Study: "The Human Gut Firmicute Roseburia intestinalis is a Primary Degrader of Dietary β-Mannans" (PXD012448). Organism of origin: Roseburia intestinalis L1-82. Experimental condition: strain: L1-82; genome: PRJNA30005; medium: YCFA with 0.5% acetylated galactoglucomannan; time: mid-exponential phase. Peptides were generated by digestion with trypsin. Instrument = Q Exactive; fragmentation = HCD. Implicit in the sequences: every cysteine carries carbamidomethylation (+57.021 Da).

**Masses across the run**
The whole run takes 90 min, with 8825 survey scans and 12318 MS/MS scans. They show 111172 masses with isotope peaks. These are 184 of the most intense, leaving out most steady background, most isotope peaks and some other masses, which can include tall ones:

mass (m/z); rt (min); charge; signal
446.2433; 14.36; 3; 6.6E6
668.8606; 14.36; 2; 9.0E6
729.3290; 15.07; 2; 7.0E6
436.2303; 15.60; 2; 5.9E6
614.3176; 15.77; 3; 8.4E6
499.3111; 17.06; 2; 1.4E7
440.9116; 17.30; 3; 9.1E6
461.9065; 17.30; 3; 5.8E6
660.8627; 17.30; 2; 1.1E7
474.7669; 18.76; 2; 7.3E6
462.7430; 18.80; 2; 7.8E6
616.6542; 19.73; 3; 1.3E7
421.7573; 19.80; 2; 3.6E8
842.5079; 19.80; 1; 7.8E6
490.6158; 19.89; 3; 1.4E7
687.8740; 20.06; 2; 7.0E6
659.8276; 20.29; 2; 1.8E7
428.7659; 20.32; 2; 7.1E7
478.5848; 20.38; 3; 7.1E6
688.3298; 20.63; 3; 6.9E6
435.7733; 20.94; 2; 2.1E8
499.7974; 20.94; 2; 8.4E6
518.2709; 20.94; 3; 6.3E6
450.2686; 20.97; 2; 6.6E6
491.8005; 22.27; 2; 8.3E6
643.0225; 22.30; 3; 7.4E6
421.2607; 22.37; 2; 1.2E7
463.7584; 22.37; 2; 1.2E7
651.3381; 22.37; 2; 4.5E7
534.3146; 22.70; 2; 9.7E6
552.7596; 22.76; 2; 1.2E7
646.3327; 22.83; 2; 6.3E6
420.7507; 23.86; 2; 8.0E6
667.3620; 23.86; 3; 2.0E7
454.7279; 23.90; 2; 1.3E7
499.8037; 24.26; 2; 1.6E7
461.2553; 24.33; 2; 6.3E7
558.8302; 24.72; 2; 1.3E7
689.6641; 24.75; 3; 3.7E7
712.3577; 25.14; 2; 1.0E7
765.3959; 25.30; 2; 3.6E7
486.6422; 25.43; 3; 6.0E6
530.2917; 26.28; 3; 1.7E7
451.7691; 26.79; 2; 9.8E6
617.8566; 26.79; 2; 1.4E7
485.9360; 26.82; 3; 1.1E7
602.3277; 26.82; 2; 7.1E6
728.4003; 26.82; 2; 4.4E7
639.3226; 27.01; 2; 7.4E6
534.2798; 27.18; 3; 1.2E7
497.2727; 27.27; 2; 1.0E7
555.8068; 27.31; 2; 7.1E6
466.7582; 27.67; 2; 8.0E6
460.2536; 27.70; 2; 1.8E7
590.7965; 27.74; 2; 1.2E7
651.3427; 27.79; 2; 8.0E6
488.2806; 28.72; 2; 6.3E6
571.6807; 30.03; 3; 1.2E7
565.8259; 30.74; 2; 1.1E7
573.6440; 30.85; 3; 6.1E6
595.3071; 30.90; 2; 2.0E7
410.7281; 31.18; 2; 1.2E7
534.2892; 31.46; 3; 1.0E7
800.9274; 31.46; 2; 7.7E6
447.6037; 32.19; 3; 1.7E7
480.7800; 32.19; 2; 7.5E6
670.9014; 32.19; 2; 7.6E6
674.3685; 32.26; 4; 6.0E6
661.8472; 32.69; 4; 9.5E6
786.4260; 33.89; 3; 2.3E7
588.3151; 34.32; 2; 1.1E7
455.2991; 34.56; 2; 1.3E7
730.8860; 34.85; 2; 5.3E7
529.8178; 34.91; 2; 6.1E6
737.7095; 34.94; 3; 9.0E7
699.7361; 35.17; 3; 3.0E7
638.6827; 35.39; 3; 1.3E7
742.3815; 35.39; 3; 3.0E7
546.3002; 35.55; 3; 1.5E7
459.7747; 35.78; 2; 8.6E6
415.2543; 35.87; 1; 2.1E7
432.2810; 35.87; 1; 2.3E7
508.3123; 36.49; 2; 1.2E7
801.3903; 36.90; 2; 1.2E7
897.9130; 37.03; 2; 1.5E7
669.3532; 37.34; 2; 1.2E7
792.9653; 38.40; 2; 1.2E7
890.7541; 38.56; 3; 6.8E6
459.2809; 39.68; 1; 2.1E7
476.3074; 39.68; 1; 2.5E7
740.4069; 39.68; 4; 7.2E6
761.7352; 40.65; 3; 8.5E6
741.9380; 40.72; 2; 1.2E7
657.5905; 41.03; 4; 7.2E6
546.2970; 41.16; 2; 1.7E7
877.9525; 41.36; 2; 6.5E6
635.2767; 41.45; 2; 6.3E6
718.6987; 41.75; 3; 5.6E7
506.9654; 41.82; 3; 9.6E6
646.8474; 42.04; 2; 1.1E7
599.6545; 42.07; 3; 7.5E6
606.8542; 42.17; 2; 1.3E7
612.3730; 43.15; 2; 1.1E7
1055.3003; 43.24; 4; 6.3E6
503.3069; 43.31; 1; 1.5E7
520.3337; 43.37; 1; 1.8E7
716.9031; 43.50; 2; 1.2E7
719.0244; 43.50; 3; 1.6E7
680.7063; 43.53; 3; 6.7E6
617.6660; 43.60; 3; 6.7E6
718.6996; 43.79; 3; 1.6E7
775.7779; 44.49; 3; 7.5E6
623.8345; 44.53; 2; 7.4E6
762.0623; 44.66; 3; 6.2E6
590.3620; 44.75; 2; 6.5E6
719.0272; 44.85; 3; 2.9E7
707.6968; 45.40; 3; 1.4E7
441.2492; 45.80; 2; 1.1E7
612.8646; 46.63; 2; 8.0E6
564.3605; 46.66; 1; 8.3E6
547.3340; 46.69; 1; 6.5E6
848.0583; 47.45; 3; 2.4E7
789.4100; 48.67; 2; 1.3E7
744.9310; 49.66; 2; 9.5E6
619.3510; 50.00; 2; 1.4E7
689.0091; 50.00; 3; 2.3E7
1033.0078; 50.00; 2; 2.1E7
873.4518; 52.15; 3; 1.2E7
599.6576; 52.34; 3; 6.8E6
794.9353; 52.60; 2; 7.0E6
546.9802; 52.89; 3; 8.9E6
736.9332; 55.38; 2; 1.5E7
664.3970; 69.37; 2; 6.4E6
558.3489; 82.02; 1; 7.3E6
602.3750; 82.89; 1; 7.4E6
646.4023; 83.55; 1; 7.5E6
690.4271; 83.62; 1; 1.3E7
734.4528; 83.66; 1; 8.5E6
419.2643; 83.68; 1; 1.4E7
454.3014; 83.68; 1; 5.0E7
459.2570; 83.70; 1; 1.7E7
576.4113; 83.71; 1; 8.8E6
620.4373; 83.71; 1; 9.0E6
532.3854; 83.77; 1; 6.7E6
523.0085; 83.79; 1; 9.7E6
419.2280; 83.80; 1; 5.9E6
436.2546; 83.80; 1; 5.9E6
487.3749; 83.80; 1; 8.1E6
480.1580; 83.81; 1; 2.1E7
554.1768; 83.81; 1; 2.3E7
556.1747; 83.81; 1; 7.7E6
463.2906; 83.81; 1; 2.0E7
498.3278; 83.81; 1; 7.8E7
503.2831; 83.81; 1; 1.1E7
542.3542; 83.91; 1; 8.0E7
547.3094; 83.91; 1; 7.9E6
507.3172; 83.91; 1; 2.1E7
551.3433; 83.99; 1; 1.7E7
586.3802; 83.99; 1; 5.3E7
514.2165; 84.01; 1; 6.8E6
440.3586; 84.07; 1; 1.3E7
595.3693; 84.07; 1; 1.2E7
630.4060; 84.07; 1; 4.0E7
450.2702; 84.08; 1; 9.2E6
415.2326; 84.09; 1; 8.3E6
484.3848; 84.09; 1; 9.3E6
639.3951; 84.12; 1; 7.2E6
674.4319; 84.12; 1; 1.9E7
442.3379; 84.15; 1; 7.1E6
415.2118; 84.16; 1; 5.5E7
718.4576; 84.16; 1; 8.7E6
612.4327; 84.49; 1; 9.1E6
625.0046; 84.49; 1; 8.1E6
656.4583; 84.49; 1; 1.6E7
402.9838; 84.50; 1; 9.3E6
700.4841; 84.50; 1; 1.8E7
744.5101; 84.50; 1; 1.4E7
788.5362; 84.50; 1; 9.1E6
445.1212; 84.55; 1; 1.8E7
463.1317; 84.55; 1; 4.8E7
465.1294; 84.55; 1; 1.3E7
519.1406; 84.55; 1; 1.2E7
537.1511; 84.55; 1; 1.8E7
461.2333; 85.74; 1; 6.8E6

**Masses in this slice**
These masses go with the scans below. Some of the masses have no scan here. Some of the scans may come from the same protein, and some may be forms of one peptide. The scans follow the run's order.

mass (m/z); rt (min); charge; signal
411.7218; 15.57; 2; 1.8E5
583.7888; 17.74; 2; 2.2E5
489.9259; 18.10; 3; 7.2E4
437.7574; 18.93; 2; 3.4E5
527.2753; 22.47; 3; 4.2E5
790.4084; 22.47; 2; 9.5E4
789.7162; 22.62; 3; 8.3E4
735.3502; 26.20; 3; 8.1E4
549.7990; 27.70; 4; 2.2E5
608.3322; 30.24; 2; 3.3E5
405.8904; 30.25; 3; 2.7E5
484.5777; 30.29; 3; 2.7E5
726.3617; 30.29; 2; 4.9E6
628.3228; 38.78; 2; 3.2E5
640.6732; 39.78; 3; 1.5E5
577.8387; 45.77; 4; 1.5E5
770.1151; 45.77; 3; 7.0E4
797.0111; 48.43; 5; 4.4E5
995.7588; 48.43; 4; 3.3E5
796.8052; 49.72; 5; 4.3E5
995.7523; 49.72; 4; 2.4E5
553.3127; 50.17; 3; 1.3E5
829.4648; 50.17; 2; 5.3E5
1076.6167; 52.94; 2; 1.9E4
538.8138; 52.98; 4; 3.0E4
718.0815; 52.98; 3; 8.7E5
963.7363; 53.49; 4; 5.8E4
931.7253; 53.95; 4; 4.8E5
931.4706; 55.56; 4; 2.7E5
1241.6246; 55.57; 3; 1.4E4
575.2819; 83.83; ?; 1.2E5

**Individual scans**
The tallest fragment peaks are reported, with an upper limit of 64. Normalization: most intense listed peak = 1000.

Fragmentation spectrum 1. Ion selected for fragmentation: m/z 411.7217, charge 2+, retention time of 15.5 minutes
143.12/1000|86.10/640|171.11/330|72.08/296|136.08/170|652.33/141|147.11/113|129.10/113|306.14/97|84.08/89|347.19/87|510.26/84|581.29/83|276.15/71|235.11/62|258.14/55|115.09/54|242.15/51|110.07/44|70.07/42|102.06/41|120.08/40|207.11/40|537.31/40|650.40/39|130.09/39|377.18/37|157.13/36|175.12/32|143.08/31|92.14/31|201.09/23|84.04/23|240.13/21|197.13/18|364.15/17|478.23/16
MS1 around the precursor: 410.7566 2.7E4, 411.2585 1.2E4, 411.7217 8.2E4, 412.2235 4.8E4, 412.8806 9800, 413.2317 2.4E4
Peptide candidates: {"GLAAYAEK": "confident, 99%"}
Annotation:
mz,ion
143.12,a2
86.10,L/I immonium
171.11,b2
136.08,Y immonium
652.33,y6
147.11,y1
129.10,y1-H2O
306.14,internal AAY
84.08,K-NH3 immonium
347.19,y3
510.26,y4
581.29,y5
276.15,y2
235.11,internal AY
258.14,y2-H2O
115.09,internal AA-CO
242.15,b3
102.06,E immonium
207.11,internal AY-CO
130.09,y1-NH3
377.18,internal AAYA
143.08,internal AA
201.09,internal AE
84.04,E-H2O immonium
364.15,internal YAE

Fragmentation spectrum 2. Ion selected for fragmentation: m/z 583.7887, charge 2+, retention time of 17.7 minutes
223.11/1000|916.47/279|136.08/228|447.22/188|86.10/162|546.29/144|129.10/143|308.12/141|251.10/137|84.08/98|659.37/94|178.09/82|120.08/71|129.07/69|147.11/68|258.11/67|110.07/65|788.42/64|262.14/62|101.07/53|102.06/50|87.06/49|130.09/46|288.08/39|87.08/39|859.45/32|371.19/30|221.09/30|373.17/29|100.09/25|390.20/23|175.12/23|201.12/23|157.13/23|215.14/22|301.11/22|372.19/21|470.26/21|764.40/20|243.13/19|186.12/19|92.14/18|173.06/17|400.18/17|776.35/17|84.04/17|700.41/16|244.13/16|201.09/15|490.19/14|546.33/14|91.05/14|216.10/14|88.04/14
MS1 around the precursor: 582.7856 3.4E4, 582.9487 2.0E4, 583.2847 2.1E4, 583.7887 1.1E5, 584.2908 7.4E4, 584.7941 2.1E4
Peptide candidates: {"SYGAEIVGQDK": "confident, 99%"}
Annotation:
mz,ion
223.11,a2
916.47,y9
136.08,Y immonium
447.22,y4
86.10,L/I immonium
546.29,y5
129.10,y1-H2O
308.12,b3
251.10,b2
84.08,K-NH3 immonium
659.37,y6
129.07,internal GA
147.11,y1
258.11,internal GAE
788.42,y7
262.14,y2
101.07,Q immonium
102.06,E immonium
130.09,y1-NH3
859.45,y8
371.19,internal GAEI
221.09,internal YG
373.17,y3-NH3
390.20,y3
215.14,internal EI-CO
301.11,internal GQD
372.19,y3-H2O
243.13,internal EI
400.18,internal VGQD
84.04,E-H2O immonium
244.13,y2-H2O
201.09,internal AE
490.19,b5-H2O
88.04,D immonium

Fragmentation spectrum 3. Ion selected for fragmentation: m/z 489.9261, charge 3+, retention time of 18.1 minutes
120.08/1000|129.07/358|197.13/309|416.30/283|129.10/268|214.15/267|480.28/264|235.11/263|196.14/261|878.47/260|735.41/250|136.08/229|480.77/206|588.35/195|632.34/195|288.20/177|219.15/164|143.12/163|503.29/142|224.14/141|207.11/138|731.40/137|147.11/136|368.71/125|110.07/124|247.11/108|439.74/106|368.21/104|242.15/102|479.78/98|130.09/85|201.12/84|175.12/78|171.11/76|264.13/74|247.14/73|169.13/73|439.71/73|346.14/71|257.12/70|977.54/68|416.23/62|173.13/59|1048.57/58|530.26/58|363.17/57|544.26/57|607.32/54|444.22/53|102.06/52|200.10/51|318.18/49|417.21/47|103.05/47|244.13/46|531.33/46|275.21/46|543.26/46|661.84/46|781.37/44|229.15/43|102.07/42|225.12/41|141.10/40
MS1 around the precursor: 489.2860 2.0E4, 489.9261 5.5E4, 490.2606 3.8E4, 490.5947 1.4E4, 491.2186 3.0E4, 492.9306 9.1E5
Peptide candidates: {"GAQYAVFVENNKK": "confident, 99%"}
Annotation:
mz,ion
120.08,F immonium
129.07,b2
129.10,y1-H2O
878.47,y7
136.08,Y immonium
632.34,y5
503.29,y4
731.40,y6
147.11,y1
439.74,y7(2+)
130.09,y1-NH3
257.12,b3
977.54,y8
1048.57,y9
363.17,internal AQY
102.06,E immonium
318.18,internal AVF
275.21,y2
661.84,y11-NH3(2+)
Apparently also in the isolation window: QLFGDIRK, 2+, precursor 488.78. Ions: b2 242.15, y3 416.30, y4 531.33, y5 588.35, y6 735.41

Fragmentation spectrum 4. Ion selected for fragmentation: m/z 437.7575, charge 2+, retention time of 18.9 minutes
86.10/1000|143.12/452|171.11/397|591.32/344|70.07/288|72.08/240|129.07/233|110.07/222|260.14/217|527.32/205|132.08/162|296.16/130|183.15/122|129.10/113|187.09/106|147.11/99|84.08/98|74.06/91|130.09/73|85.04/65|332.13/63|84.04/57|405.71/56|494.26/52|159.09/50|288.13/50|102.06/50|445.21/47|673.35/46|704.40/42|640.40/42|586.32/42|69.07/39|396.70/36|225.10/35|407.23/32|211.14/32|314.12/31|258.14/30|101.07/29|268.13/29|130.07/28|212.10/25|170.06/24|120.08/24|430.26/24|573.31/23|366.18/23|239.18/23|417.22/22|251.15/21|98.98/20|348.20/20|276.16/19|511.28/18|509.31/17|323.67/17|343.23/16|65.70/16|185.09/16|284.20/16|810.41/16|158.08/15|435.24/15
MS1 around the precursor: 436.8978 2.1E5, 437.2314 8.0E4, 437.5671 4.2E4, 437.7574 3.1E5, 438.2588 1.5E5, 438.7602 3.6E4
Peptide candidates: {"AVIPSM(+15.99)IK": "confident, 99%"}
Annotation:
mz,ion
86.10,L/I immonium
143.12,a2
171.11,b2
591.32,y5
70.07,P immonium
72.08,V immonium
527.32,y5-CH4SO
296.16,y5(2+)
183.15,internal IP-CO
129.10,y1-H2O
147.11,y1
84.08,K-NH3 immonium
130.09,y1-NH3
332.13,internal PSM(+15.99)
494.26,y4
445.21,internal IPSM(+15.99)
704.40,y6
640.40,y6-CH4SO
407.23,y3
211.14,internal IP
314.12,internal PSM(+15.99)-H2O
430.26,y4-CH4SO
573.31,y5-H2O
343.23,y3-CH4SO
185.09,internal PS
284.20,b3

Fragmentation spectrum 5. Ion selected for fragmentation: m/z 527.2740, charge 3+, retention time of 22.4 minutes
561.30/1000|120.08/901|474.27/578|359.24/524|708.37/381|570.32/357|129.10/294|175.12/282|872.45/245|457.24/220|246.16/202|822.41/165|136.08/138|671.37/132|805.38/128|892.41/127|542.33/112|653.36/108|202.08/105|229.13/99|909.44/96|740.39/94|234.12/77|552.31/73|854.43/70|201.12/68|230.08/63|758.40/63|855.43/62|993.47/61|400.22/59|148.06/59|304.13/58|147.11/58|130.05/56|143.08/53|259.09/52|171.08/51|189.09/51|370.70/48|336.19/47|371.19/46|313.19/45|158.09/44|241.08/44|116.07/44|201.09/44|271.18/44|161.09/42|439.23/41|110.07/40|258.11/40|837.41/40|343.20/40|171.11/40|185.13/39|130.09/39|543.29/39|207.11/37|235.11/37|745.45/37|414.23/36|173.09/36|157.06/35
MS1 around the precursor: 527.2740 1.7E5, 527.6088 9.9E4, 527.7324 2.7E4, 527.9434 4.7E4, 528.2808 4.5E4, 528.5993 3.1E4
Peptide candidates: {"KAAEGLTSNFSDIAR": "confident, 99%"}
Annotation:
mz,ion
561.30,y5
120.08,F immonium
474.27,y4
359.24,y3
708.37,y6
570.32,b6
175.12,y1
872.45,b9
457.24,b5
246.16,y2
822.41,y7
671.37,b7
805.38,y7-NH3
892.41,y8-NH3
542.33,a6
653.36,b7-H2O
202.08,internal SN
229.13,y2-NH3
909.44,y8
740.39,b8-H2O
552.31,b6-H2O
854.43,b9-H2O
758.40,b8
855.43,b9-NH3
993.47,y9-NH3
400.22,b4
143.08,internal AA
171.08,internal TS-H2O
189.09,internal TS
370.70,b8-H2O(2+)
336.19,b7(2+)
371.19,b8-NH3(2+)
158.09,y1-NH3
201.09,internal AE
271.18,b3
161.09,internal TS-CO
439.23,b5-H2O
258.11,internal AEG
171.11,internal GL
185.13,internal IA
543.29,y5-H2O
207.11,internal FS-CO
235.11,internal FS
173.09,internal AE-CO

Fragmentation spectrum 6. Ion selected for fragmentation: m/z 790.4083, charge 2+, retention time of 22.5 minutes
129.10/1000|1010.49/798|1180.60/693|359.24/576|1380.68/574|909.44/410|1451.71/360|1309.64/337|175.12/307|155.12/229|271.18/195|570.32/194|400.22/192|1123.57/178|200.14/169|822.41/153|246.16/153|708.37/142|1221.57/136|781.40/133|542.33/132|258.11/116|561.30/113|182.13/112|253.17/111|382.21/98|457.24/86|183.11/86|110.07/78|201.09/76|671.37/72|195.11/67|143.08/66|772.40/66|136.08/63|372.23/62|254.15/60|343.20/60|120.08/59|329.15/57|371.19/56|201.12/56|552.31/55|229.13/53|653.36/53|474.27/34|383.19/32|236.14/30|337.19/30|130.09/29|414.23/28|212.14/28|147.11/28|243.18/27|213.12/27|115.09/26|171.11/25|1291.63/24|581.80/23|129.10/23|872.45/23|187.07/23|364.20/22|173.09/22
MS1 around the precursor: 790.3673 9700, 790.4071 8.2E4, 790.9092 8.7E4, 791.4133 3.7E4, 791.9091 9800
Same neutral mass as scan 5, in a different charge state and at about the same time. Recurring here: scan 5's y1, y2, y3, y4, y5, y6, y7 and y8.
Peptide candidates: {"KAAEGLTSNFSDIAR": "confident, 99%"}
Annotation:
mz,ion
1010.49,y9
1180.60,y11
359.24,y3
1380.68,y13
909.44,y8
1451.71,y14
1309.64,y12
175.12,y1
271.18,b3
570.32,b6
400.22,b4
1123.57,y10
200.14,b2
822.41,y7
246.16,y2
708.37,y6
1221.57,b12
781.40,precursor-H2O(2+)
542.33,a6
258.11,internal AEG
561.30,y5
182.13,b2-H2O
253.17,b3-H2O
382.21,b4-H2O
457.24,b5
183.11,b2-NH3
201.09,internal AE
671.37,b7
143.08,internal AA
372.23,a4
254.15,b3-NH3
120.08,F immonium
329.15,internal AAEG
371.19,b8-NH3(2+)
552.31,b6-H2O
229.13,y2-NH3
653.36,b7-H2O
474.27,y4
383.19,b4-NH3
243.18,a3
115.09,internal AA-CO
171.11,internal GL
1291.63,y12-H2O
581.80,y11-H2O(2+)
872.45,b9
187.07,internal EG
173.09,internal AE-CO

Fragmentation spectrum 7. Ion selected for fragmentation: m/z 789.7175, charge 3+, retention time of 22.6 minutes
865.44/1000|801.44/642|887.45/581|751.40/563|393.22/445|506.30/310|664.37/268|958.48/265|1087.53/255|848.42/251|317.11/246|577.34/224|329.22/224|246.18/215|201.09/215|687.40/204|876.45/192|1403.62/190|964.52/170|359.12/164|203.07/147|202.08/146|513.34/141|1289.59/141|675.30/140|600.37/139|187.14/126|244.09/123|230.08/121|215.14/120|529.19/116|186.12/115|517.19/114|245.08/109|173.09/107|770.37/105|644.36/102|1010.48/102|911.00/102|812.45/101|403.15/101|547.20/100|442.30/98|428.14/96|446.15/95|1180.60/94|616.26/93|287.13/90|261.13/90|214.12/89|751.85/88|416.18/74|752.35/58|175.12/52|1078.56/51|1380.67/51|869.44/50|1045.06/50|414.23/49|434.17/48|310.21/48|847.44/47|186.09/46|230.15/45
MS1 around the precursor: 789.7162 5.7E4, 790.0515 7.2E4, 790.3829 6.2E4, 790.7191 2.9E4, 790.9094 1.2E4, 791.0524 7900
Peptide candidates: {"GGEDSTKIVAESDNVNSSAIM(+15.99)VK": "confident, 99%"}
Annotation:
mz,ion
865.44,y8
801.44,y8-CH4SO
887.45,b9
751.40,y7
393.22,y3
506.30,y4
664.37,y6
958.48,b10
1087.53,b11
848.42,y8-NH3
317.11,internal SDN
577.34,y5
329.22,y3-CH4SO
246.18,y2
201.09,internal AE
687.40,y7-CH4SO
1403.62,b14
964.52,y9
359.12,b4
203.07,internal DS
202.08,internal NS
513.34,y5-CH4SO
1289.59,b13
675.30,b7
600.37,y6-CH4SO
244.09,b3
230.08,internal DN
529.19,b6-H2O
186.12,internal NV-CO
245.08,internal ED
173.09,internal AE-CO
770.37,b8-H2O
403.15,internal AESD
547.20,b6
442.30,y4-CH4SO
428.14,b5-H2O
446.15,b5
261.13,internal IM(+15.99)
214.12,internal NV
751.85,b15(2+)
416.18,internal SDNV
1078.56,y10
869.44,b9-H2O
847.44,y8-H2O
230.15,internal TK

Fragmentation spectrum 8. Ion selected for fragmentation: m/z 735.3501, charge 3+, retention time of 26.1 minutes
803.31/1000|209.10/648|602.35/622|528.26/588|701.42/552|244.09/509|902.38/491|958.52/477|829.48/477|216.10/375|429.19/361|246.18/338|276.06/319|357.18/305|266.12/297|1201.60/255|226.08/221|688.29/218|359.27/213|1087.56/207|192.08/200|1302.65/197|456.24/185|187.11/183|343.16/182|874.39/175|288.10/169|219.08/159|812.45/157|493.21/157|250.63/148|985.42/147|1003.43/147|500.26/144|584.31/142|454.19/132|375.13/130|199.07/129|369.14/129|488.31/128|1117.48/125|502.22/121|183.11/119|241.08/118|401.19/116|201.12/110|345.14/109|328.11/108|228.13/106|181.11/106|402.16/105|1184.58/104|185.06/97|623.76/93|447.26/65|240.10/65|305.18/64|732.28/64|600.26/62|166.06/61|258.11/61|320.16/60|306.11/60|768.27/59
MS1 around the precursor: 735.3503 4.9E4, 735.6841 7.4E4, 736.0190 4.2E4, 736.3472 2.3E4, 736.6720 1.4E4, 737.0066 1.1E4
Peptide candidates: {"AHGYVCDVTNEEQVNELVK": "confident, 99%"}
Annotation:
mz,ion
803.31,b7
209.10,b2
602.35,y5
528.26,b5
701.42,y6
244.09,internal NE
902.38,b8
958.52,y8
829.48,y7
216.10,internal TN
429.19,b4
246.18,y2
276.06,internal CD
357.18,internal EQV
266.12,b3
1201.60,y10
226.08,internal NE-H2O
688.29,b6
359.27,y3
1087.56,y9
1302.65,y11
456.24,internal VNEL
343.16,internal VNE
874.39,a8
812.45,y7-NH3
493.21,b9-H2O(2+)
985.42,b9-H2O
1003.43,b9
500.26,a5
375.13,internal VCD
488.31,y4
1117.48,b10
502.22,b9(2+)
183.11,internal VT-H2O
401.19,a4
201.12,internal VT
345.14,internal TNE
228.13,internal QV
181.11,a2
402.16,b7(2+)
1184.58,y10-NH3
623.76,b11(2+)
240.10,internal EQ-H2O
258.11,internal EQ
320.16,internal GYV

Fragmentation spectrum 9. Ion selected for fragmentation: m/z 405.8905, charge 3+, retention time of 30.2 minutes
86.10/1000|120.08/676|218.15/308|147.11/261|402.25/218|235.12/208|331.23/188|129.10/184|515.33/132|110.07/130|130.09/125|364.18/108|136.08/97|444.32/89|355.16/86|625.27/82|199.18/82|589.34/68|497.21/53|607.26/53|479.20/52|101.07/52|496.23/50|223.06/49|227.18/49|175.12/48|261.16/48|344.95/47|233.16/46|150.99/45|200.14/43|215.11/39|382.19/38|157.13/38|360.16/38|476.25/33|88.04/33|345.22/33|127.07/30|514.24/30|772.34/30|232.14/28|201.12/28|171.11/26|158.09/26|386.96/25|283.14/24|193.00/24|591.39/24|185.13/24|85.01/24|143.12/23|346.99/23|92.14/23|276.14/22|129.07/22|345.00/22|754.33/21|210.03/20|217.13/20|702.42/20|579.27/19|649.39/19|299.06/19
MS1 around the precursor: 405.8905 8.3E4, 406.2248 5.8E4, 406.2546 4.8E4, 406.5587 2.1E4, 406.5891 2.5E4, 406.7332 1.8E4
Peptide candidates: {"HPFDQFIIAK": "confident, 99%"}
Annotation:
mz,ion
86.10,L/I immonium
120.08,F immonium
218.15,y2
147.11,y1
235.12,b2
331.23,y3
129.10,y1-H2O
110.07,H immonium
130.09,y1-NH3
364.18,b3-H2O
444.32,y4
625.27,b5
199.18,internal II-CO
497.21,b4
607.26,b5-H2O
479.20,b4-H2O
101.07,Q immonium
227.18,internal II
261.16,internal FI
233.16,internal FI-CO
200.14,y2-H2O
382.19,b3
157.13,internal IA-CO
360.16,internal PFD
88.04,D immonium
772.34,b6
201.12,y2-NH3
591.39,y5
185.13,internal IA
754.33,b6-H2O
702.42,y6-NH3

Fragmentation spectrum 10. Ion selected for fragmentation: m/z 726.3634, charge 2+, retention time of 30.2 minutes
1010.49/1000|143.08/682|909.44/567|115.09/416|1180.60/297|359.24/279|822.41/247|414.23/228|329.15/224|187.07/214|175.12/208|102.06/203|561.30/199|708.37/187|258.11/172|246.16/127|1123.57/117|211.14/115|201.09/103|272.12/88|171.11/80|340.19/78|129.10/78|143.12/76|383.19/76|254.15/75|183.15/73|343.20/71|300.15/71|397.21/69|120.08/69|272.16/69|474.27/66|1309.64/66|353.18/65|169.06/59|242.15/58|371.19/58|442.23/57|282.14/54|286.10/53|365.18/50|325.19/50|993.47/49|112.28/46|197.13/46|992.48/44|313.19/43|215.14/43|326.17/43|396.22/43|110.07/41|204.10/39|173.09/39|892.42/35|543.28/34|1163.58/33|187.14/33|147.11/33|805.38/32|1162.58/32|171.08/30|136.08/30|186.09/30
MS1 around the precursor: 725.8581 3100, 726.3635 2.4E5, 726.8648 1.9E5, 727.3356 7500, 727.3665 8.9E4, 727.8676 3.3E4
Against scan 5, the neutral mass is about 128.09 Da lighter. Recurring here: scan 5's y1, y2, y3, y4, y5, y6, y7 and y8. Moved by the same mass: that scan's b4 to 272.12 (b3 here), b5 to 329.15 (b4 here), b6 to 442.23 (b5 here), b7 to 543.28 (b6 here).
Peptide candidates: {"AAEGLTSNFSDIAR": "confident, 99%"}
Annotation:
mz,ion
1010.49,y9
143.08,b2
909.44,y8
115.09,a2
1180.60,y11
359.24,y3
822.41,y7
414.23,a5
329.15,b4
187.07,internal EG
175.12,y1
102.06,E immonium
561.30,y5
708.37,y6
258.11,internal AEG
246.16,y2
1123.57,y10
201.09,internal AE
272.12,b3
171.11,internal GL
143.12,internal GL-CO
254.15,internal GLT-H2O
300.15,internal EGL
120.08,F immonium
272.16,internal GLT
474.27,y4
1309.64,y12
169.06,internal EG-H2O
371.19,internal AEGL
442.23,b5
282.14,internal EGL-H2O
993.47,y9-NH3
197.13,internal LT-H2O
992.48,y9-H2O
215.14,internal LT
173.09,internal AE-CO
892.42,y8-NH3
543.28,b6
1163.58,y11-NH3
187.14,internal LT-CO
805.38,y7-NH3
1162.58,y11-H2O

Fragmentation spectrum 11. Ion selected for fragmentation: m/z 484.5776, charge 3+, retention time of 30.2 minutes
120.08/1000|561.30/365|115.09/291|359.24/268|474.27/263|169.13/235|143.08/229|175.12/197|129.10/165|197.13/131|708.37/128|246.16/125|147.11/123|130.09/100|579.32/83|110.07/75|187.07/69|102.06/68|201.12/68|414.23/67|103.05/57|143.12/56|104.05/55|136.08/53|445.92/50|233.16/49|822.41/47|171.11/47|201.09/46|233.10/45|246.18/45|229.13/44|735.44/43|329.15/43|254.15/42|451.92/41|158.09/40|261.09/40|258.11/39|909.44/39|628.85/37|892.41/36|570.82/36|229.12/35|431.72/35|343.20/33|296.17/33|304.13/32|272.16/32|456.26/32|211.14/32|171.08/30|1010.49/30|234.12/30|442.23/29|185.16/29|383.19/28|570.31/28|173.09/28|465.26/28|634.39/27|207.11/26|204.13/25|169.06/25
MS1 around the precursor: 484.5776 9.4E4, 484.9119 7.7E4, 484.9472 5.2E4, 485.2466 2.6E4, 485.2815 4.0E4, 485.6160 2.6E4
Same neutral mass as scan 10, in a different charge state and at about the same time. Recurring here: that scan's y2, y3, y4, y5, y6, y7, y8 and y9.
Peptide candidates: {"AAEGLTSNFSDIAR": "confident, 99%"}
Annotation:
mz,ion
120.08,F immonium
561.30,y5
115.09,a2
359.24,y3
474.27,y4
143.08,b2
175.12,y1
708.37,y6
246.16,y2
187.07,internal EG
102.06,E immonium
201.12,internal DI-CO
414.23,a5
143.12,internal GL-CO
822.41,y7
171.11,internal GL
201.09,internal AE
229.13,y2-NH3
329.15,b4
254.15,internal GLT-H2O
158.09,y1-NH3
258.11,internal AEG
909.44,y8
892.41,y8-NH3
229.12,internal DI
272.16,internal GLT
456.26,y4-H2O
1010.49,y9
442.23,b5
173.09,internal AE-CO
169.06,internal EG-H2O

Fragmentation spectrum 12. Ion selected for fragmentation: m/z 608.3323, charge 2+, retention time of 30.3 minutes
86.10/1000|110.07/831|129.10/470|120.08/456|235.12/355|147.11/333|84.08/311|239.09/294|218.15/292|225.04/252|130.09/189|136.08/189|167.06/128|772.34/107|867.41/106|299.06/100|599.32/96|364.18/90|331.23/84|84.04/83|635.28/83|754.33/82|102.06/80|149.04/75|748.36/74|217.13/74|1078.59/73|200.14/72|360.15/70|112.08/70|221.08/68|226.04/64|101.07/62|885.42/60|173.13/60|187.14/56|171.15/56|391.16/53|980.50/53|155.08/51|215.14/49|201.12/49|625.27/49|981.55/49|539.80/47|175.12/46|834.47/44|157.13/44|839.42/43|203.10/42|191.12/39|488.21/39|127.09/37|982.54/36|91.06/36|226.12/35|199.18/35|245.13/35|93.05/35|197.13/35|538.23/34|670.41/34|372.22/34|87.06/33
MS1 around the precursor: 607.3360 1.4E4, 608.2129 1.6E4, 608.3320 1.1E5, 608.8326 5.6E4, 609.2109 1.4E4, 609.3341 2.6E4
The same neutral mass as scan 9, in a different charge state and at about the same time. Recurring here: that scan's b2, b5, b6, y1, y2 and y3.
Peptide candidates: {"HPFDQFIIAK": "confident, 99%"}
Annotation:
mz,ion
86.10,L/I immonium
110.07,H immonium
129.10,y1-H2O
120.08,F immonium
235.12,b2
147.11,y1
84.08,K-NH3 immonium
218.15,y2
130.09,y1-NH3
772.34,b6
867.41,b7-H2O
599.32,precursor-H2O(2+)
364.18,b3-H2O
331.23,y3
84.04,Q-NH3 immonium
635.28,internal PFDQF
754.33,b6-H2O
748.36,internal PFDQFI
217.13,internal PF-CO
1078.59,y9
200.14,y2-H2O
360.15,internal PFD
101.07,Q immonium
885.42,b7
391.16,internal FDQ
980.50,b8-H2O
201.12,y2-NH3
625.27,b5
981.55,y8
539.80,y9(2+)
834.47,y7
488.21,internal PFDQ
245.13,internal PF
538.23,internal FDQF

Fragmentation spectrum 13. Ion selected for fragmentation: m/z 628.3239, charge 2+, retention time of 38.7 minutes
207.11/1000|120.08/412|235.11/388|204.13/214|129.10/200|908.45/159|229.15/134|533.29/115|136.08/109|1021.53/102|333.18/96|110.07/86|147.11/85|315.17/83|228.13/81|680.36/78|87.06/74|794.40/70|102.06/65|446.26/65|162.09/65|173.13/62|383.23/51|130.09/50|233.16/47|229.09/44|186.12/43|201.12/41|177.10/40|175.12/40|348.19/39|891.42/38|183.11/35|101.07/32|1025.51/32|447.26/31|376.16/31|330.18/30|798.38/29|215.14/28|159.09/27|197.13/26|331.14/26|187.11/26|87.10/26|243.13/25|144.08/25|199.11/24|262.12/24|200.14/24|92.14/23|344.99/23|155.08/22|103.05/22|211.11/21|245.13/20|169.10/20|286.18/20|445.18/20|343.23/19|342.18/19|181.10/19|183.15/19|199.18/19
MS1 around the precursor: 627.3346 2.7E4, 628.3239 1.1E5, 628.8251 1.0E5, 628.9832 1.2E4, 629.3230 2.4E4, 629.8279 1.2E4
Peptide candidates: {"SFLNNFSLEGK": "confident, 99%"}
Annotation:
mz,ion
207.11,a2
120.08,F immonium
235.11,b2
204.13,y2
129.10,y1-H2O
908.45,y8
533.29,y5
1021.53,y9
333.18,y3
147.11,y1
315.17,y3-H2O
228.13,internal LN
680.36,y6
87.06,N immonium
794.40,y7
102.06,E immonium
446.26,y4
173.13,internal SL-CO
130.09,y1-NH3
229.09,internal NN
186.12,y2-H2O
201.12,internal SL
348.19,b3
891.42,y8-NH3
183.11,internal SL-H2O
376.16,internal NNF
330.18,b3-H2O
215.14,internal LE-CO
187.11,y2-NH3
243.13,internal LE
262.12,internal NF
200.14,internal LN-CO
342.18,internal LNN

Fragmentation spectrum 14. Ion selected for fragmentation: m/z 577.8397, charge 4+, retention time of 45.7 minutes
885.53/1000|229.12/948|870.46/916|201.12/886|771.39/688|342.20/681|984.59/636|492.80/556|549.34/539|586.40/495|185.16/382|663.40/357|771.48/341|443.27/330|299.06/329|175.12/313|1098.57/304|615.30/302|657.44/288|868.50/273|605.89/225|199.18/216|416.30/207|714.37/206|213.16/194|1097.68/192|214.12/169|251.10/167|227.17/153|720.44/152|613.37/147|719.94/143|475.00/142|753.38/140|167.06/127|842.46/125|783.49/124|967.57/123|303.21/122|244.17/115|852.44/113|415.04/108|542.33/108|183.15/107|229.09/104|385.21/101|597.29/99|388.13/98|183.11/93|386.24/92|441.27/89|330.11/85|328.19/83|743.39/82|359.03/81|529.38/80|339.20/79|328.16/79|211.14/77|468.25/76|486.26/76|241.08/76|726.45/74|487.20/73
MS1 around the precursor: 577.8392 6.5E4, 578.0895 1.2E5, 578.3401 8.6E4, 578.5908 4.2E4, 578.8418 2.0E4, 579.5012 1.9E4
Peptide candidates: {"KVEEEVGVIDILVNNAGIIKR": "confident, 99%"}
Annotation:
mz,ion
885.53,y8
229.12,internal VE
870.46,b8
201.12,internal VE-CO
771.39,b7
342.20,internal IDI
984.59,y9
492.80,y9(2+)
549.34,y10(2+)
586.40,y5
185.16,internal VI-CO
663.40,y12(2+)
771.48,y7
443.27,y8(2+)
175.12,y1
1098.57,b10
615.30,b5
657.44,y6
868.50,y8-NH3
605.89,y11(2+)
199.18,internal IL-CO
416.30,y3
714.37,b6
213.16,internal VI
1097.68,y10
214.12,internal VN
227.17,internal IL
720.44,y13(2+) M+1
719.94,y13(2+)
753.38,b7-H2O
842.46,a8
967.57,y9-NH3
303.21,y2
852.44,b8-H2O
229.09,internal NN
385.21,internal EVGV
597.29,b5-H2O
388.13,internal EEE
386.24,y7(2+)
441.27,internal VIDI
328.19,internal VID
743.39,a7
529.38,y4
339.20,b3-H2O
328.16,internal VNN
211.14,b2-NH3
468.25,b4-H2O
486.26,b4
487.20,internal VEEE

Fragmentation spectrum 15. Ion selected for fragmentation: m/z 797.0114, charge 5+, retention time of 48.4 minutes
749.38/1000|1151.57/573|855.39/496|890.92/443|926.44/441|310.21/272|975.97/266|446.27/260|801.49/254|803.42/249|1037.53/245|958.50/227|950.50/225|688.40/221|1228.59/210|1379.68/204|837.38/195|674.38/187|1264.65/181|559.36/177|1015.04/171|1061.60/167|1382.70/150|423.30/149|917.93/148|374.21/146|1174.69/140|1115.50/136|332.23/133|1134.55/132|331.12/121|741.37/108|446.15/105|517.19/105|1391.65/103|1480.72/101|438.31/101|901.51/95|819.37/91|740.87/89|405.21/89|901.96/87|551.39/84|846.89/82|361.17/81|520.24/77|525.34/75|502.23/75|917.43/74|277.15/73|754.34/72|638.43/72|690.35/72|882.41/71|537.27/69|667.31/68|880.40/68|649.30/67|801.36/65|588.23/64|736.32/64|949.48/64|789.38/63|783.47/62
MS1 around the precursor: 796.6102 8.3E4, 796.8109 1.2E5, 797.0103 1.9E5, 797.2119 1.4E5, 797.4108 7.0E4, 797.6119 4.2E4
Peptide candidates: {"EKFDFSTPYIYSKPVLIVAADNTDINSFEDINGKK picked at isotope +2": "confident, 99%"}
Annotation:
mz,ion
1151.57,y10
855.39,b7
890.92,y16(2+)
926.44,y17(2+)
310.21,internal PVL
975.97,y18(2+)
446.27,y4
803.42,y7
1037.53,y9
958.50,b16(2+)
950.50,y8
1228.59,b10
1379.68,y12
837.38,b7-H2O
674.38,y6
1264.65,y11
559.36,y5
1015.04,b17(2+)
423.30,internal PVLI
917.93,y17-NH3(2+)
374.21,internal PYI
1115.50,b9
332.23,y3
1134.55,y10-NH3
331.12,internal DNT
741.37,y13(2+) M+1
446.15,internal DNTD
1391.65,b11
1480.72,y13
438.31,internal KPVL
740.87,y13(2+)
405.21,b3
901.96,b15(2+)
846.89,y15-NH3(2+)
520.24,b4
502.23,b4-H2O
917.43,y17-H2O(2+)
277.15,internal YI
754.34,b6
690.35,y12(2+)
882.41,y16-NH3(2+)
537.27,internal PYIY
667.31,b5
649.30,b5-H2O
736.32,b6-H2O
789.38,y14-NH3(2+)

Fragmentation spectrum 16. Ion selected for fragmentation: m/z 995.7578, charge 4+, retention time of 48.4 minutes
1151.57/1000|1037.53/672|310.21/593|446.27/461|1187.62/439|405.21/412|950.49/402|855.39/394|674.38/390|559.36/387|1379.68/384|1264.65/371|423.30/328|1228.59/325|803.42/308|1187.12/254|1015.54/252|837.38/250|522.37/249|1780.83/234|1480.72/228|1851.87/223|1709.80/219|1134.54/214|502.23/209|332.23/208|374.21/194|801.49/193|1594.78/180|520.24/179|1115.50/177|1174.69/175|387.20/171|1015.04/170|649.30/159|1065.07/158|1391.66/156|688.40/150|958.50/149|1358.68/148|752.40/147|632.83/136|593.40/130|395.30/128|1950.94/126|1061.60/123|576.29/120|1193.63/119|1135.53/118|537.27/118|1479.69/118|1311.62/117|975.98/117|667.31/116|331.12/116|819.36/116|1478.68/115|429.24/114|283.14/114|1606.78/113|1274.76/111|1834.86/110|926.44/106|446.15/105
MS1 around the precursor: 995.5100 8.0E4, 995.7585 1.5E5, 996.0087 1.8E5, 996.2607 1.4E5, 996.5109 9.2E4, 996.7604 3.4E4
Peptide candidates: {"EKFDFSTPYIYSKPVLIVAADNTDINSFEDINGKK picked at isotope +1": "confident, 99%"}
Annotation:
mz,ion
1151.57,y10
1037.53,y9
310.21,internal PVL
446.27,y4
1187.62,y22(2+) M+1
405.21,b3
950.49,y8
855.39,b7
674.38,y6
559.36,y5
1379.68,y12
1264.65,y11
423.30,internal PVLI
1228.59,b10
803.42,y7
1187.12,y22(2+)
1015.54,b17(2+) M+1
837.38,b7-H2O
522.37,internal PVLIV
1780.83,y16
1480.72,y13
1851.87,y17
1709.80,y15
1134.54,y10-NH3
502.23,b4-H2O
332.23,y3
374.21,internal PYI
1594.78,y14
520.24,b4
1115.50,b9
387.20,b3-H2O
1015.04,b17(2+)
649.30,b5-H2O
1391.66,b11
958.50,b16(2+)
752.40,internal PYIYSK
632.83,y11(2+)
593.40,internal PVLIVA
1950.94,y18
576.29,y10(2+)
537.27,internal PYIY
1479.69,b12 M+1
975.98,y18(2+)
667.31,b5
331.12,internal DNT
1478.68,b12
429.24,y4-NH3
1606.78,b13
1834.86,y17-NH3
926.44,y17(2+)
446.15,internal DNTD

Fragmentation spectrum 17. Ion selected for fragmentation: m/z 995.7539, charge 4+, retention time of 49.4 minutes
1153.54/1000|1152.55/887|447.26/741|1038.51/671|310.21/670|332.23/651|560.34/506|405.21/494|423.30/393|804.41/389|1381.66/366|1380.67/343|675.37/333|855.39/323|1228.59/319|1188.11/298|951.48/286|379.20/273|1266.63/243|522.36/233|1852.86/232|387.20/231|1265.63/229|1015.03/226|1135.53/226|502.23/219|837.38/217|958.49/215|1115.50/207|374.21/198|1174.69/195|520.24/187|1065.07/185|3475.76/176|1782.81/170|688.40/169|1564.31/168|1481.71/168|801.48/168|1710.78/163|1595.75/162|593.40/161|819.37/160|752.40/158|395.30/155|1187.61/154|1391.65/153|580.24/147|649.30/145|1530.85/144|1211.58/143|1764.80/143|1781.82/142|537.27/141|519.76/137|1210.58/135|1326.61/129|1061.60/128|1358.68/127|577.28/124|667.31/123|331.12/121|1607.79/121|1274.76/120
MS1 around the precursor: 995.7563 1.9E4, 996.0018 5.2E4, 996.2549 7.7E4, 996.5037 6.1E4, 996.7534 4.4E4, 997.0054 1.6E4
Peptide candidates: {"EKFDFSTPYIYSKPVLIVAADNTDINSFEDIN(+0.98)GKK": "confident, 98%"}
Annotation:
mz,ion
1152.55,y10
447.26,y4
1038.51,y9
310.21,internal PVL
332.23,y3
560.34,y5
405.21,b3
423.30,internal PVLI
804.41,y7
1381.66,y12 M+1
1380.67,y12
675.37,y6
855.39,b7
1228.59,b10
1188.11,y22(2+) M+1
951.48,y8
379.20,internal YSK
1266.63,y11 M+1
522.36,internal PVLIV
1852.86,y17
387.20,b3-H2O
1265.63,y11
1015.03,b17(2+)
1135.53,y10-NH3
502.23,b4-H2O
837.38,b7-H2O
958.49,b16(2+)
1115.50,b9
374.21,internal PYI
520.24,b4
1782.81,y16 M+1
1481.71,y13
1710.78,y15
1595.75,y14
593.40,internal PVLIVA
752.40,internal PYIYSK
1187.61,y22(2+)
1391.65,b11
649.30,b5-H2O
1211.58,b10-H2O M+1
1764.80,y16-NH3
1781.82,y16
537.27,internal PYIY
519.76,y9(2+)
1210.58,b10-H2O
667.31,b5
331.12,internal DNT

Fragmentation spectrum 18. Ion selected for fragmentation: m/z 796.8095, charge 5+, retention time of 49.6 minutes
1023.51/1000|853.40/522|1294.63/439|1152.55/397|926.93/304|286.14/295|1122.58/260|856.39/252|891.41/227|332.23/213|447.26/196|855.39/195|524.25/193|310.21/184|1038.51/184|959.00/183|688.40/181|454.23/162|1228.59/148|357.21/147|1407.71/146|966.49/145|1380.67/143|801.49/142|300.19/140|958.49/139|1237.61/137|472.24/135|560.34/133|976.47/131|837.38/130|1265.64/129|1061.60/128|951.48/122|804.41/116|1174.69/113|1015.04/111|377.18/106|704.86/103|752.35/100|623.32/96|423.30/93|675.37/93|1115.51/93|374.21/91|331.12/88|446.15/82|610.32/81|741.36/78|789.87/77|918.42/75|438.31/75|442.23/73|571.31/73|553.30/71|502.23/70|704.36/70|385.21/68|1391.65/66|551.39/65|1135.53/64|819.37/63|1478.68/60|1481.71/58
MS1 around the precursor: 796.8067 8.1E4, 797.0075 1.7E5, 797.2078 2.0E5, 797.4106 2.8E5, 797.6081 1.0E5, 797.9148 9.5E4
The same neutral mass as scan 17, in a different charge state and at about the same time. Shared peaks include scan 17's y6, y7, y8, y9, y10, y11, y12 and y13.
Peptide candidates: {"EKFDFSTPYIYSKPVLIVAADNTDINSFEDIN(+0.98)GKK": "confident, 98%"}
Annotation:
mz,ion
1152.55,y10
926.93,y17(2+)
286.14,internal STP
891.41,y16(2+)
332.23,y3
447.26,y4
855.39,b7
310.21,internal PVL
1038.51,y9
959.00,b16(2+) M+1
1228.59,b10
1380.67,y12
958.49,b16(2+)
560.34,y5
976.47,y18(2+)
837.38,b7-H2O
1265.64,y11
951.48,y8
804.41,y7
1015.04,b17(2+)
423.30,internal PVLI
675.37,y6
1115.51,b9
374.21,internal PYI
331.12,internal DNT
446.15,internal DNTD
741.36,y13(2+)
789.87,y14-NH3(2+)
918.42,y17-NH3(2+)
438.31,internal KPVL
502.23,b4-H2O
1391.65,b11
1135.53,y10-NH3
1478.68,b12
1481.71,y13

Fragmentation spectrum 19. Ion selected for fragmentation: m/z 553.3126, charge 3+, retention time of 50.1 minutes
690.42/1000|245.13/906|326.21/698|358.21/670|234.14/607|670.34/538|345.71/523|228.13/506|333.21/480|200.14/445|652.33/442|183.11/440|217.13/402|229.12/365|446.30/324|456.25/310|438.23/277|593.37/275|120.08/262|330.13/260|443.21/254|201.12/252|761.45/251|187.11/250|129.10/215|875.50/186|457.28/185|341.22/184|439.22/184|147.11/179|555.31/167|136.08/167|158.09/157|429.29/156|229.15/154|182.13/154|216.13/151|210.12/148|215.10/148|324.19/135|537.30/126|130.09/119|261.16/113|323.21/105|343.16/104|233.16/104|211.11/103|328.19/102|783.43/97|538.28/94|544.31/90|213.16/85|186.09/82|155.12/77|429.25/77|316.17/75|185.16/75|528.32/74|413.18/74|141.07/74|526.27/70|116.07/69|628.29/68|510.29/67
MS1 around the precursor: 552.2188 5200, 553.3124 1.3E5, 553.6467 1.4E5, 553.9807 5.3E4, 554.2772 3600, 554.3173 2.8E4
Peptide candidates: {"QVIDVDLNAPFIVSK": "confident, 99%"}
Annotation:
mz,ion
690.42,y6
245.13,internal PF
358.21,internal PFI
234.14,y2
670.34,b6
345.71,y6(2+)
228.13,b2
333.21,y3
200.14,a2
652.33,b6-H2O
217.13,internal PF-CO
229.12,internal ID
446.30,y4
456.25,b4
438.23,b4-H2O
593.37,y5
120.08,F immonium
330.13,internal DVD
443.21,internal IDVD
201.12,internal ID-CO
761.45,y7
187.11,internal VS
129.10,y1-H2O
875.50,y8
457.28,internal PFIV
341.22,b3
439.22,b4-NH3
147.11,y1
555.31,b5
158.09,internal NA-CO
216.13,y2-H2O
210.12,b2-H2O
215.10,internal DV
324.19,b3-NH3
537.30,b5-H2O
130.09,y1-NH3
261.16,internal FI
323.21,b3-H2O
343.16,internal DLN
233.16,internal FI-CO
211.11,b2-NH3
328.19,internal VID
783.43,b7
538.28,b5-NH3
544.31,internal PFIVS
213.16,internal VI
186.09,internal NA
429.25,y8-H2O(2+)
316.17,internal APF
185.16,internal VI-CO

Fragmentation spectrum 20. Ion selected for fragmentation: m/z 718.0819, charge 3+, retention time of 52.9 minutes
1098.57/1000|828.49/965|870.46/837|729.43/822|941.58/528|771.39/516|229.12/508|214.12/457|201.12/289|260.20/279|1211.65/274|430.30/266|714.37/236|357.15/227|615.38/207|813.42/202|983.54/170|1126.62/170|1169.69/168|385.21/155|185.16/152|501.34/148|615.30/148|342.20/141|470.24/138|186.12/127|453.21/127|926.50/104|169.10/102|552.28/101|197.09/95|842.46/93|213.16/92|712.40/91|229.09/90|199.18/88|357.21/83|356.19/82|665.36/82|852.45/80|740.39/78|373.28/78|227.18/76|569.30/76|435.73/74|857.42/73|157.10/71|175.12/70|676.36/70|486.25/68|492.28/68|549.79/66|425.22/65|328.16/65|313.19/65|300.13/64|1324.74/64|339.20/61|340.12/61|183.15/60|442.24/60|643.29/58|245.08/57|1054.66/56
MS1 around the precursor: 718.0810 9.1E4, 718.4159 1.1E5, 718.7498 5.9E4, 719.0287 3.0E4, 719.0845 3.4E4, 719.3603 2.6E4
Compared with scan 14, the neutral mass is about 156.11 Da lighter. Shared peaks include that scan's b4, b5, b6, b7, b8 and b10. Shifted by that mass: scan 14's y3 to 260.20 (y2 here), y4 to 373.28 (y3 here), y5 to 430.30 (y4 here), y6 to 501.34 (y5 here), y7 to 615.38 (y6 here).
Peptide candidates: {"KVEEEVGVIDILVNNAGIIK": "confident, 99%"}
Annotation:
mz,ion
1098.57,b10
828.49,y8
870.46,b8
729.43,y7
941.58,y9
771.39,b7
229.12,internal VE
214.12,internal VN
201.12,internal VE-CO
260.20,y2
1211.65,b11
430.30,y4
714.37,b6
357.15,internal NNAG
615.38,y6
983.54,b9
1169.69,y11
385.21,internal EVGV
185.16,internal VI-CO
501.34,y5
615.30,b5
342.20,internal IDI
186.12,internal VN-CO
842.46,a8
213.16,internal VI
712.40,b13(2+)
229.09,internal NN
199.18,internal IL-CO
357.21,b3
356.19,internal NAGI
852.45,b8-H2O
373.28,y3
227.18,internal IL
435.73,b8(2+)
157.10,internal VG
486.25,b4
492.28,b9(2+)
549.79,b10(2+)
328.16,internal VNN
300.13,internal NNA
1324.74,b12
339.20,b3-H2O
1054.66,y10

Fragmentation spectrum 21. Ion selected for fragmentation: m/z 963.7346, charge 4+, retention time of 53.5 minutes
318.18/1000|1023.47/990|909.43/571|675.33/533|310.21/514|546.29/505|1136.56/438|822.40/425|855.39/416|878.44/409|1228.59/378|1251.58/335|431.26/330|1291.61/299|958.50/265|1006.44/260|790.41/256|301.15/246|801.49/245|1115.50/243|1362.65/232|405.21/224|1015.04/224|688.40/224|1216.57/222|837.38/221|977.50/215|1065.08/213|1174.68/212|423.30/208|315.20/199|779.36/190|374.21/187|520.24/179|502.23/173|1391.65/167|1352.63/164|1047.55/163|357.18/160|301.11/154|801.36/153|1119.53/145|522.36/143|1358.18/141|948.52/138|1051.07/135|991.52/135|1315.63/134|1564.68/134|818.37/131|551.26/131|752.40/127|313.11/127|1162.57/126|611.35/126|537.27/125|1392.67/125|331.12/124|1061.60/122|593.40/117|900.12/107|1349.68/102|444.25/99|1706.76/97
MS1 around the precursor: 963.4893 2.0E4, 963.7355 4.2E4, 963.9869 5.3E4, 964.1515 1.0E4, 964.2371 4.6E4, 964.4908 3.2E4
Peptide candidates: {"EKFDFSTPYIYSKPVLIVAADNTDINSFEDINGK picked at isotope +1": "fairly confident, 95%"}
Annotation:
mz,ion
318.18,y3
1023.47,y9
909.43,y8
675.33,y6
310.21,internal PVL
546.29,y5
1136.56,y10
822.40,y7
855.39,b7
1228.59,b10
1251.58,y11
431.26,y4
958.50,b16(2+)
1006.44,y9-NH3
301.15,y3-NH3
1115.50,b9
405.21,b3
1015.04,b17(2+)
837.38,b7-H2O
423.30,internal PVLI
374.21,internal PYI
520.24,b4
502.23,b4-H2O
1391.65,b11
1352.63,y12
357.18,internal VAAD
301.11,internal ADN
1119.53,y10-NH3
522.36,internal PVLIV
1358.18,b24(2+)
1564.68,y14-NH3
818.37,y15-NH3(2+)
752.40,internal PYIYSK
313.11,internal DNT-H2O
537.27,internal PYIY
331.12,internal DNT
593.40,internal PVLIVA
1706.76,y16-NH3

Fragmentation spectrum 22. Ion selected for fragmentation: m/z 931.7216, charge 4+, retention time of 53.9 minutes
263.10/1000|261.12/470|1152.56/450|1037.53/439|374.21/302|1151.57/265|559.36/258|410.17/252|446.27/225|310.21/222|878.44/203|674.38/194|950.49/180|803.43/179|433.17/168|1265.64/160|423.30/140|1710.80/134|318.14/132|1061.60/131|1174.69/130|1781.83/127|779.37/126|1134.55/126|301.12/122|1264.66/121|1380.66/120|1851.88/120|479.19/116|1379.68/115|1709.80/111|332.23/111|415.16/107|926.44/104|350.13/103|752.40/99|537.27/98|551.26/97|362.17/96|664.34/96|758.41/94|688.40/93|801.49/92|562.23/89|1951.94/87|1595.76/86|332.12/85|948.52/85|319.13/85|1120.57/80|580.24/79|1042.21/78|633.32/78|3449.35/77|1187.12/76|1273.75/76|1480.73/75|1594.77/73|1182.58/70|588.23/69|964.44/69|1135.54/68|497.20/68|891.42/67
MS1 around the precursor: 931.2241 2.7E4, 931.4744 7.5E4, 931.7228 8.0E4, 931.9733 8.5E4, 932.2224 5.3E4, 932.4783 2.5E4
Peptide candidates: {"FDFSTPYIYSKPVLIVAADNTDINSFEDINGKK picked at isotope +2": "fairly confident, 85%", "FDFSTPYIYSKPVLIVAADNTDIN(+0.98)SFEDINGKK picked at isotope +1": "doubtful, 5%", "FDFSTPYIYSKPVLIVAADN(+0.98)TDINSFEDINGKK picked at isotope +1": "doubtful, 5%"}
Annotation (best match):
mz,ion
263.10,b2
261.12,internal PY
1037.53,y9
374.21,internal PYI
1151.57,y10
559.36,y5
410.17,b3
446.27,y4
310.21,internal PVL
674.38,y6
950.49,y8
803.43,y7
423.30,internal PVLI
1710.80,y15 M+1
1134.55,y10-NH3
301.12,internal ADN
1264.66,y11
1851.88,y17
479.19,b4-H2O
1379.68,y12
1709.80,y15
332.23,y3
926.44,y17(2+)
350.13,internal DFS
752.40,internal PYIYSK
537.27,internal PYIY
362.17,internal TPY
1595.76,y14 M+1
332.12,internal DFS-H2O
580.24,b5-H2O
1042.21,y28(3+)
1187.12,y22(2+)
1480.73,y13
1594.77,y14
497.20,b4

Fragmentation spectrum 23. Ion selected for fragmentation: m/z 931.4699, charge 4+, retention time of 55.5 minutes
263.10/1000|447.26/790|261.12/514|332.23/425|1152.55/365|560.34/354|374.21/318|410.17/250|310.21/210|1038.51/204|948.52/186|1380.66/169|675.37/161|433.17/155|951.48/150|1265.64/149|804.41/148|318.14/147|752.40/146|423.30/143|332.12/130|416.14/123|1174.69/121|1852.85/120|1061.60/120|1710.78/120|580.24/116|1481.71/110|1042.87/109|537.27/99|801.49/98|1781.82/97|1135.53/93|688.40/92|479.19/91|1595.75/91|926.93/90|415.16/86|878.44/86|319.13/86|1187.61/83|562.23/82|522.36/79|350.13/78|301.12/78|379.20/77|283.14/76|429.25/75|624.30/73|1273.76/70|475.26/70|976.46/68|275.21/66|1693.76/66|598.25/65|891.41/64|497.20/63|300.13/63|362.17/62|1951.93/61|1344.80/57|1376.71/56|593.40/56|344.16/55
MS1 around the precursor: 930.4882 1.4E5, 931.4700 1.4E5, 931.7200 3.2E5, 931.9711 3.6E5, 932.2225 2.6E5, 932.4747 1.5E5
Compared with scan 17, the neutral mass is about 257.14 Da lighter. Shared peaks include scan 17's y11, y12, y13, y14, y15, y16, y17 and y22(2+). Moved by the same mass: scan 17's b4 to 263.10 (b2 here), b5 to 410.17 (b3 here), b7 to 598.25 (b5 here).
Peptide candidates: {"FDFSTPYIYSKPVLIVAADNTDINSFEDIN(+0.98)GKK": "confident, 99%"}
Annotation:
mz,ion
263.10,b2
447.26,y4
261.12,internal PY
332.23,y3
1152.55,y10
560.34,y5
374.21,internal PYI
410.17,b3
310.21,internal PVL
1038.51,y9
1380.66,y12
675.37,y6
951.48,y8
1265.64,y11
804.41,y7
752.40,internal PYIYSK
423.30,internal PVLI
332.12,internal DFS-H2O
1852.85,y17
1710.78,y15
580.24,b5-H2O
1481.71,y13
537.27,internal PYIY
1781.82,y16
1135.53,y10-NH3
479.19,b4-H2O
1595.75,y14
926.93,y17(2+)
1187.61,y22(2+)
522.36,internal PVLIV
350.13,internal DFS
301.12,internal ADN
379.20,internal YSK
429.25,y4-H2O
624.30,internal PYIYS
475.26,internal TPYI
976.46,y18(2+)
275.21,y2
1693.76,y15-NH3
598.25,b5
891.41,y16(2+)
497.20,b4
362.17,internal TPY
1951.93,y18
1376.71,y25(2+)
593.40,internal PVLIVA
344.16,internal TPY-H2O

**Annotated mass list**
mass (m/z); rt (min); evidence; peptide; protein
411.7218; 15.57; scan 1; GLAAYAEK; gno
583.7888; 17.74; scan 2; SYGAEIVGQDK; ABC transporter, substrate-binding protein, family 3 (C7GCP2)
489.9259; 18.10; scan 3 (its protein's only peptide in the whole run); GAQYAVFVENNKK; RNA methyltransferase, RsmD family (C7G7Q5) (rests on one peptide)
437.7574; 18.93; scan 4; AVIPSM(+15.99)IK; gno
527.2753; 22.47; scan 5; KAAEGLTSNFSDIAR; ABC transporter, substrate-binding protein, family 3 (C7GCP2)
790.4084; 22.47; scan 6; KAAEGLTSNFSDIAR; ABC transporter, substrate-binding protein, family 3 (C7GCP2)
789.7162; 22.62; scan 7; GGEDSTKIVAESDNVNSSAIM(+15.99)VK; ABC transporter, substrate-binding protein, family 3 (C7GCP2)
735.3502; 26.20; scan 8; AHGYVCDVTNEEQVNELVK; gno
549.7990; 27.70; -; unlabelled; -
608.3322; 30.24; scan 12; HPFDQFIIAK; gno
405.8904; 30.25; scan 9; HPFDQFIIAK; gno
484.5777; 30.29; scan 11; AAEGLTSNFSDIAR; ABC transporter, substrate-binding protein, family 3 (C7GCP2)
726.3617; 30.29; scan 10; AAEGLTSNFSDIAR; ABC transporter, substrate-binding protein, family 3 (C7GCP2)
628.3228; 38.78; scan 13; SFLNNFSLEGK; gno
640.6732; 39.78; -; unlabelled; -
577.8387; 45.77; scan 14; KVEEEVGVIDILVNNAGIIKR; gno
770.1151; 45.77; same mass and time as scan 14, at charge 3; KVEEEVGVIDILVNNAGIIKR; gno
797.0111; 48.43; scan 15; EKFDFSTPYIYSKPVLIVAADNTDINSFEDINGKK picked at isotope +2; ABC transporter, substrate-binding protein, family 3 (C7GCP2)
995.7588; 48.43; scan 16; EKFDFSTPYIYSKPVLIVAADNTDINSFEDINGKK picked at isotope +1; ABC transporter, substrate-binding protein, family 3 (C7GCP2)
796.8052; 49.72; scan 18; EKFDFSTPYIYSKPVLIVAADNTDINSFEDIN(+0.98)GKK; ABC transporter, substrate-binding protein, family 3 (C7GCP2)
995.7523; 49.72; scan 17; EKFDFSTPYIYSKPVLIVAADNTDINSFEDIN(+0.98)GKK; ABC transporter, substrate-binding protein, family 3 (C7GCP2)
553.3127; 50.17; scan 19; QVIDVDLNAPFIVSK; gno
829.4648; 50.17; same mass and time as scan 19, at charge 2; QVIDVDLNAPFIVSK; gno
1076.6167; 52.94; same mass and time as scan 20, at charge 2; KVEEEVGVIDILVNNAGIIK; gno
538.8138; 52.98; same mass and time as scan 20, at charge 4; KVEEEVGVIDILVNNAGIIK; gno
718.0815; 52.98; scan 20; KVEEEVGVIDILVNNAGIIK; gno
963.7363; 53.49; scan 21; EKFDFSTPYIYSKPVLIVAADNTDINSFEDINGK picked at isotope +1; ABC transporter, substrate-binding protein, family 3 (C7GCP2)
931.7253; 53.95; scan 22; FDFSTPYIYSKPVLIVAADNTDINSFEDINGKK picked at isotope +2; ABC transporter, substrate-binding protein, family 3 (C7GCP2)
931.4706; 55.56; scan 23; FDFSTPYIYSKPVLIVAADNTDINSFEDIN(+0.98)GKK; ABC transporter, substrate-binding protein, family 3 (C7GCP2)
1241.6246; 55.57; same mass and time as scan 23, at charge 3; FDFSTPYIYSKPVLIVAADNTDINSFEDIN(+0.98)GKK; ABC transporter, substrate-binding protein, family 3 (C7GCP2)
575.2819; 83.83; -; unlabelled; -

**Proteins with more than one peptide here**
- Scans 1, 4, 8, 9, 12, 13, 14, 19 and 20: 8 peptides of Gluconate 5-dehydrogenase (gno, C7G7L0). These scans cover residues 2-12, 51-58, 62-101, 114-136 and 211-220 of its 267 residues.
- Scans 2, 5, 6, 7, 10, 11, 15, 16, 17, 18, 21, 22 and 23: 7 peptides of ABC transporter, substrate-binding protein, family 3 (RIL182_00217, C7GCP2). These scans cover residues 134-193 and 224-246 of its 284 residues.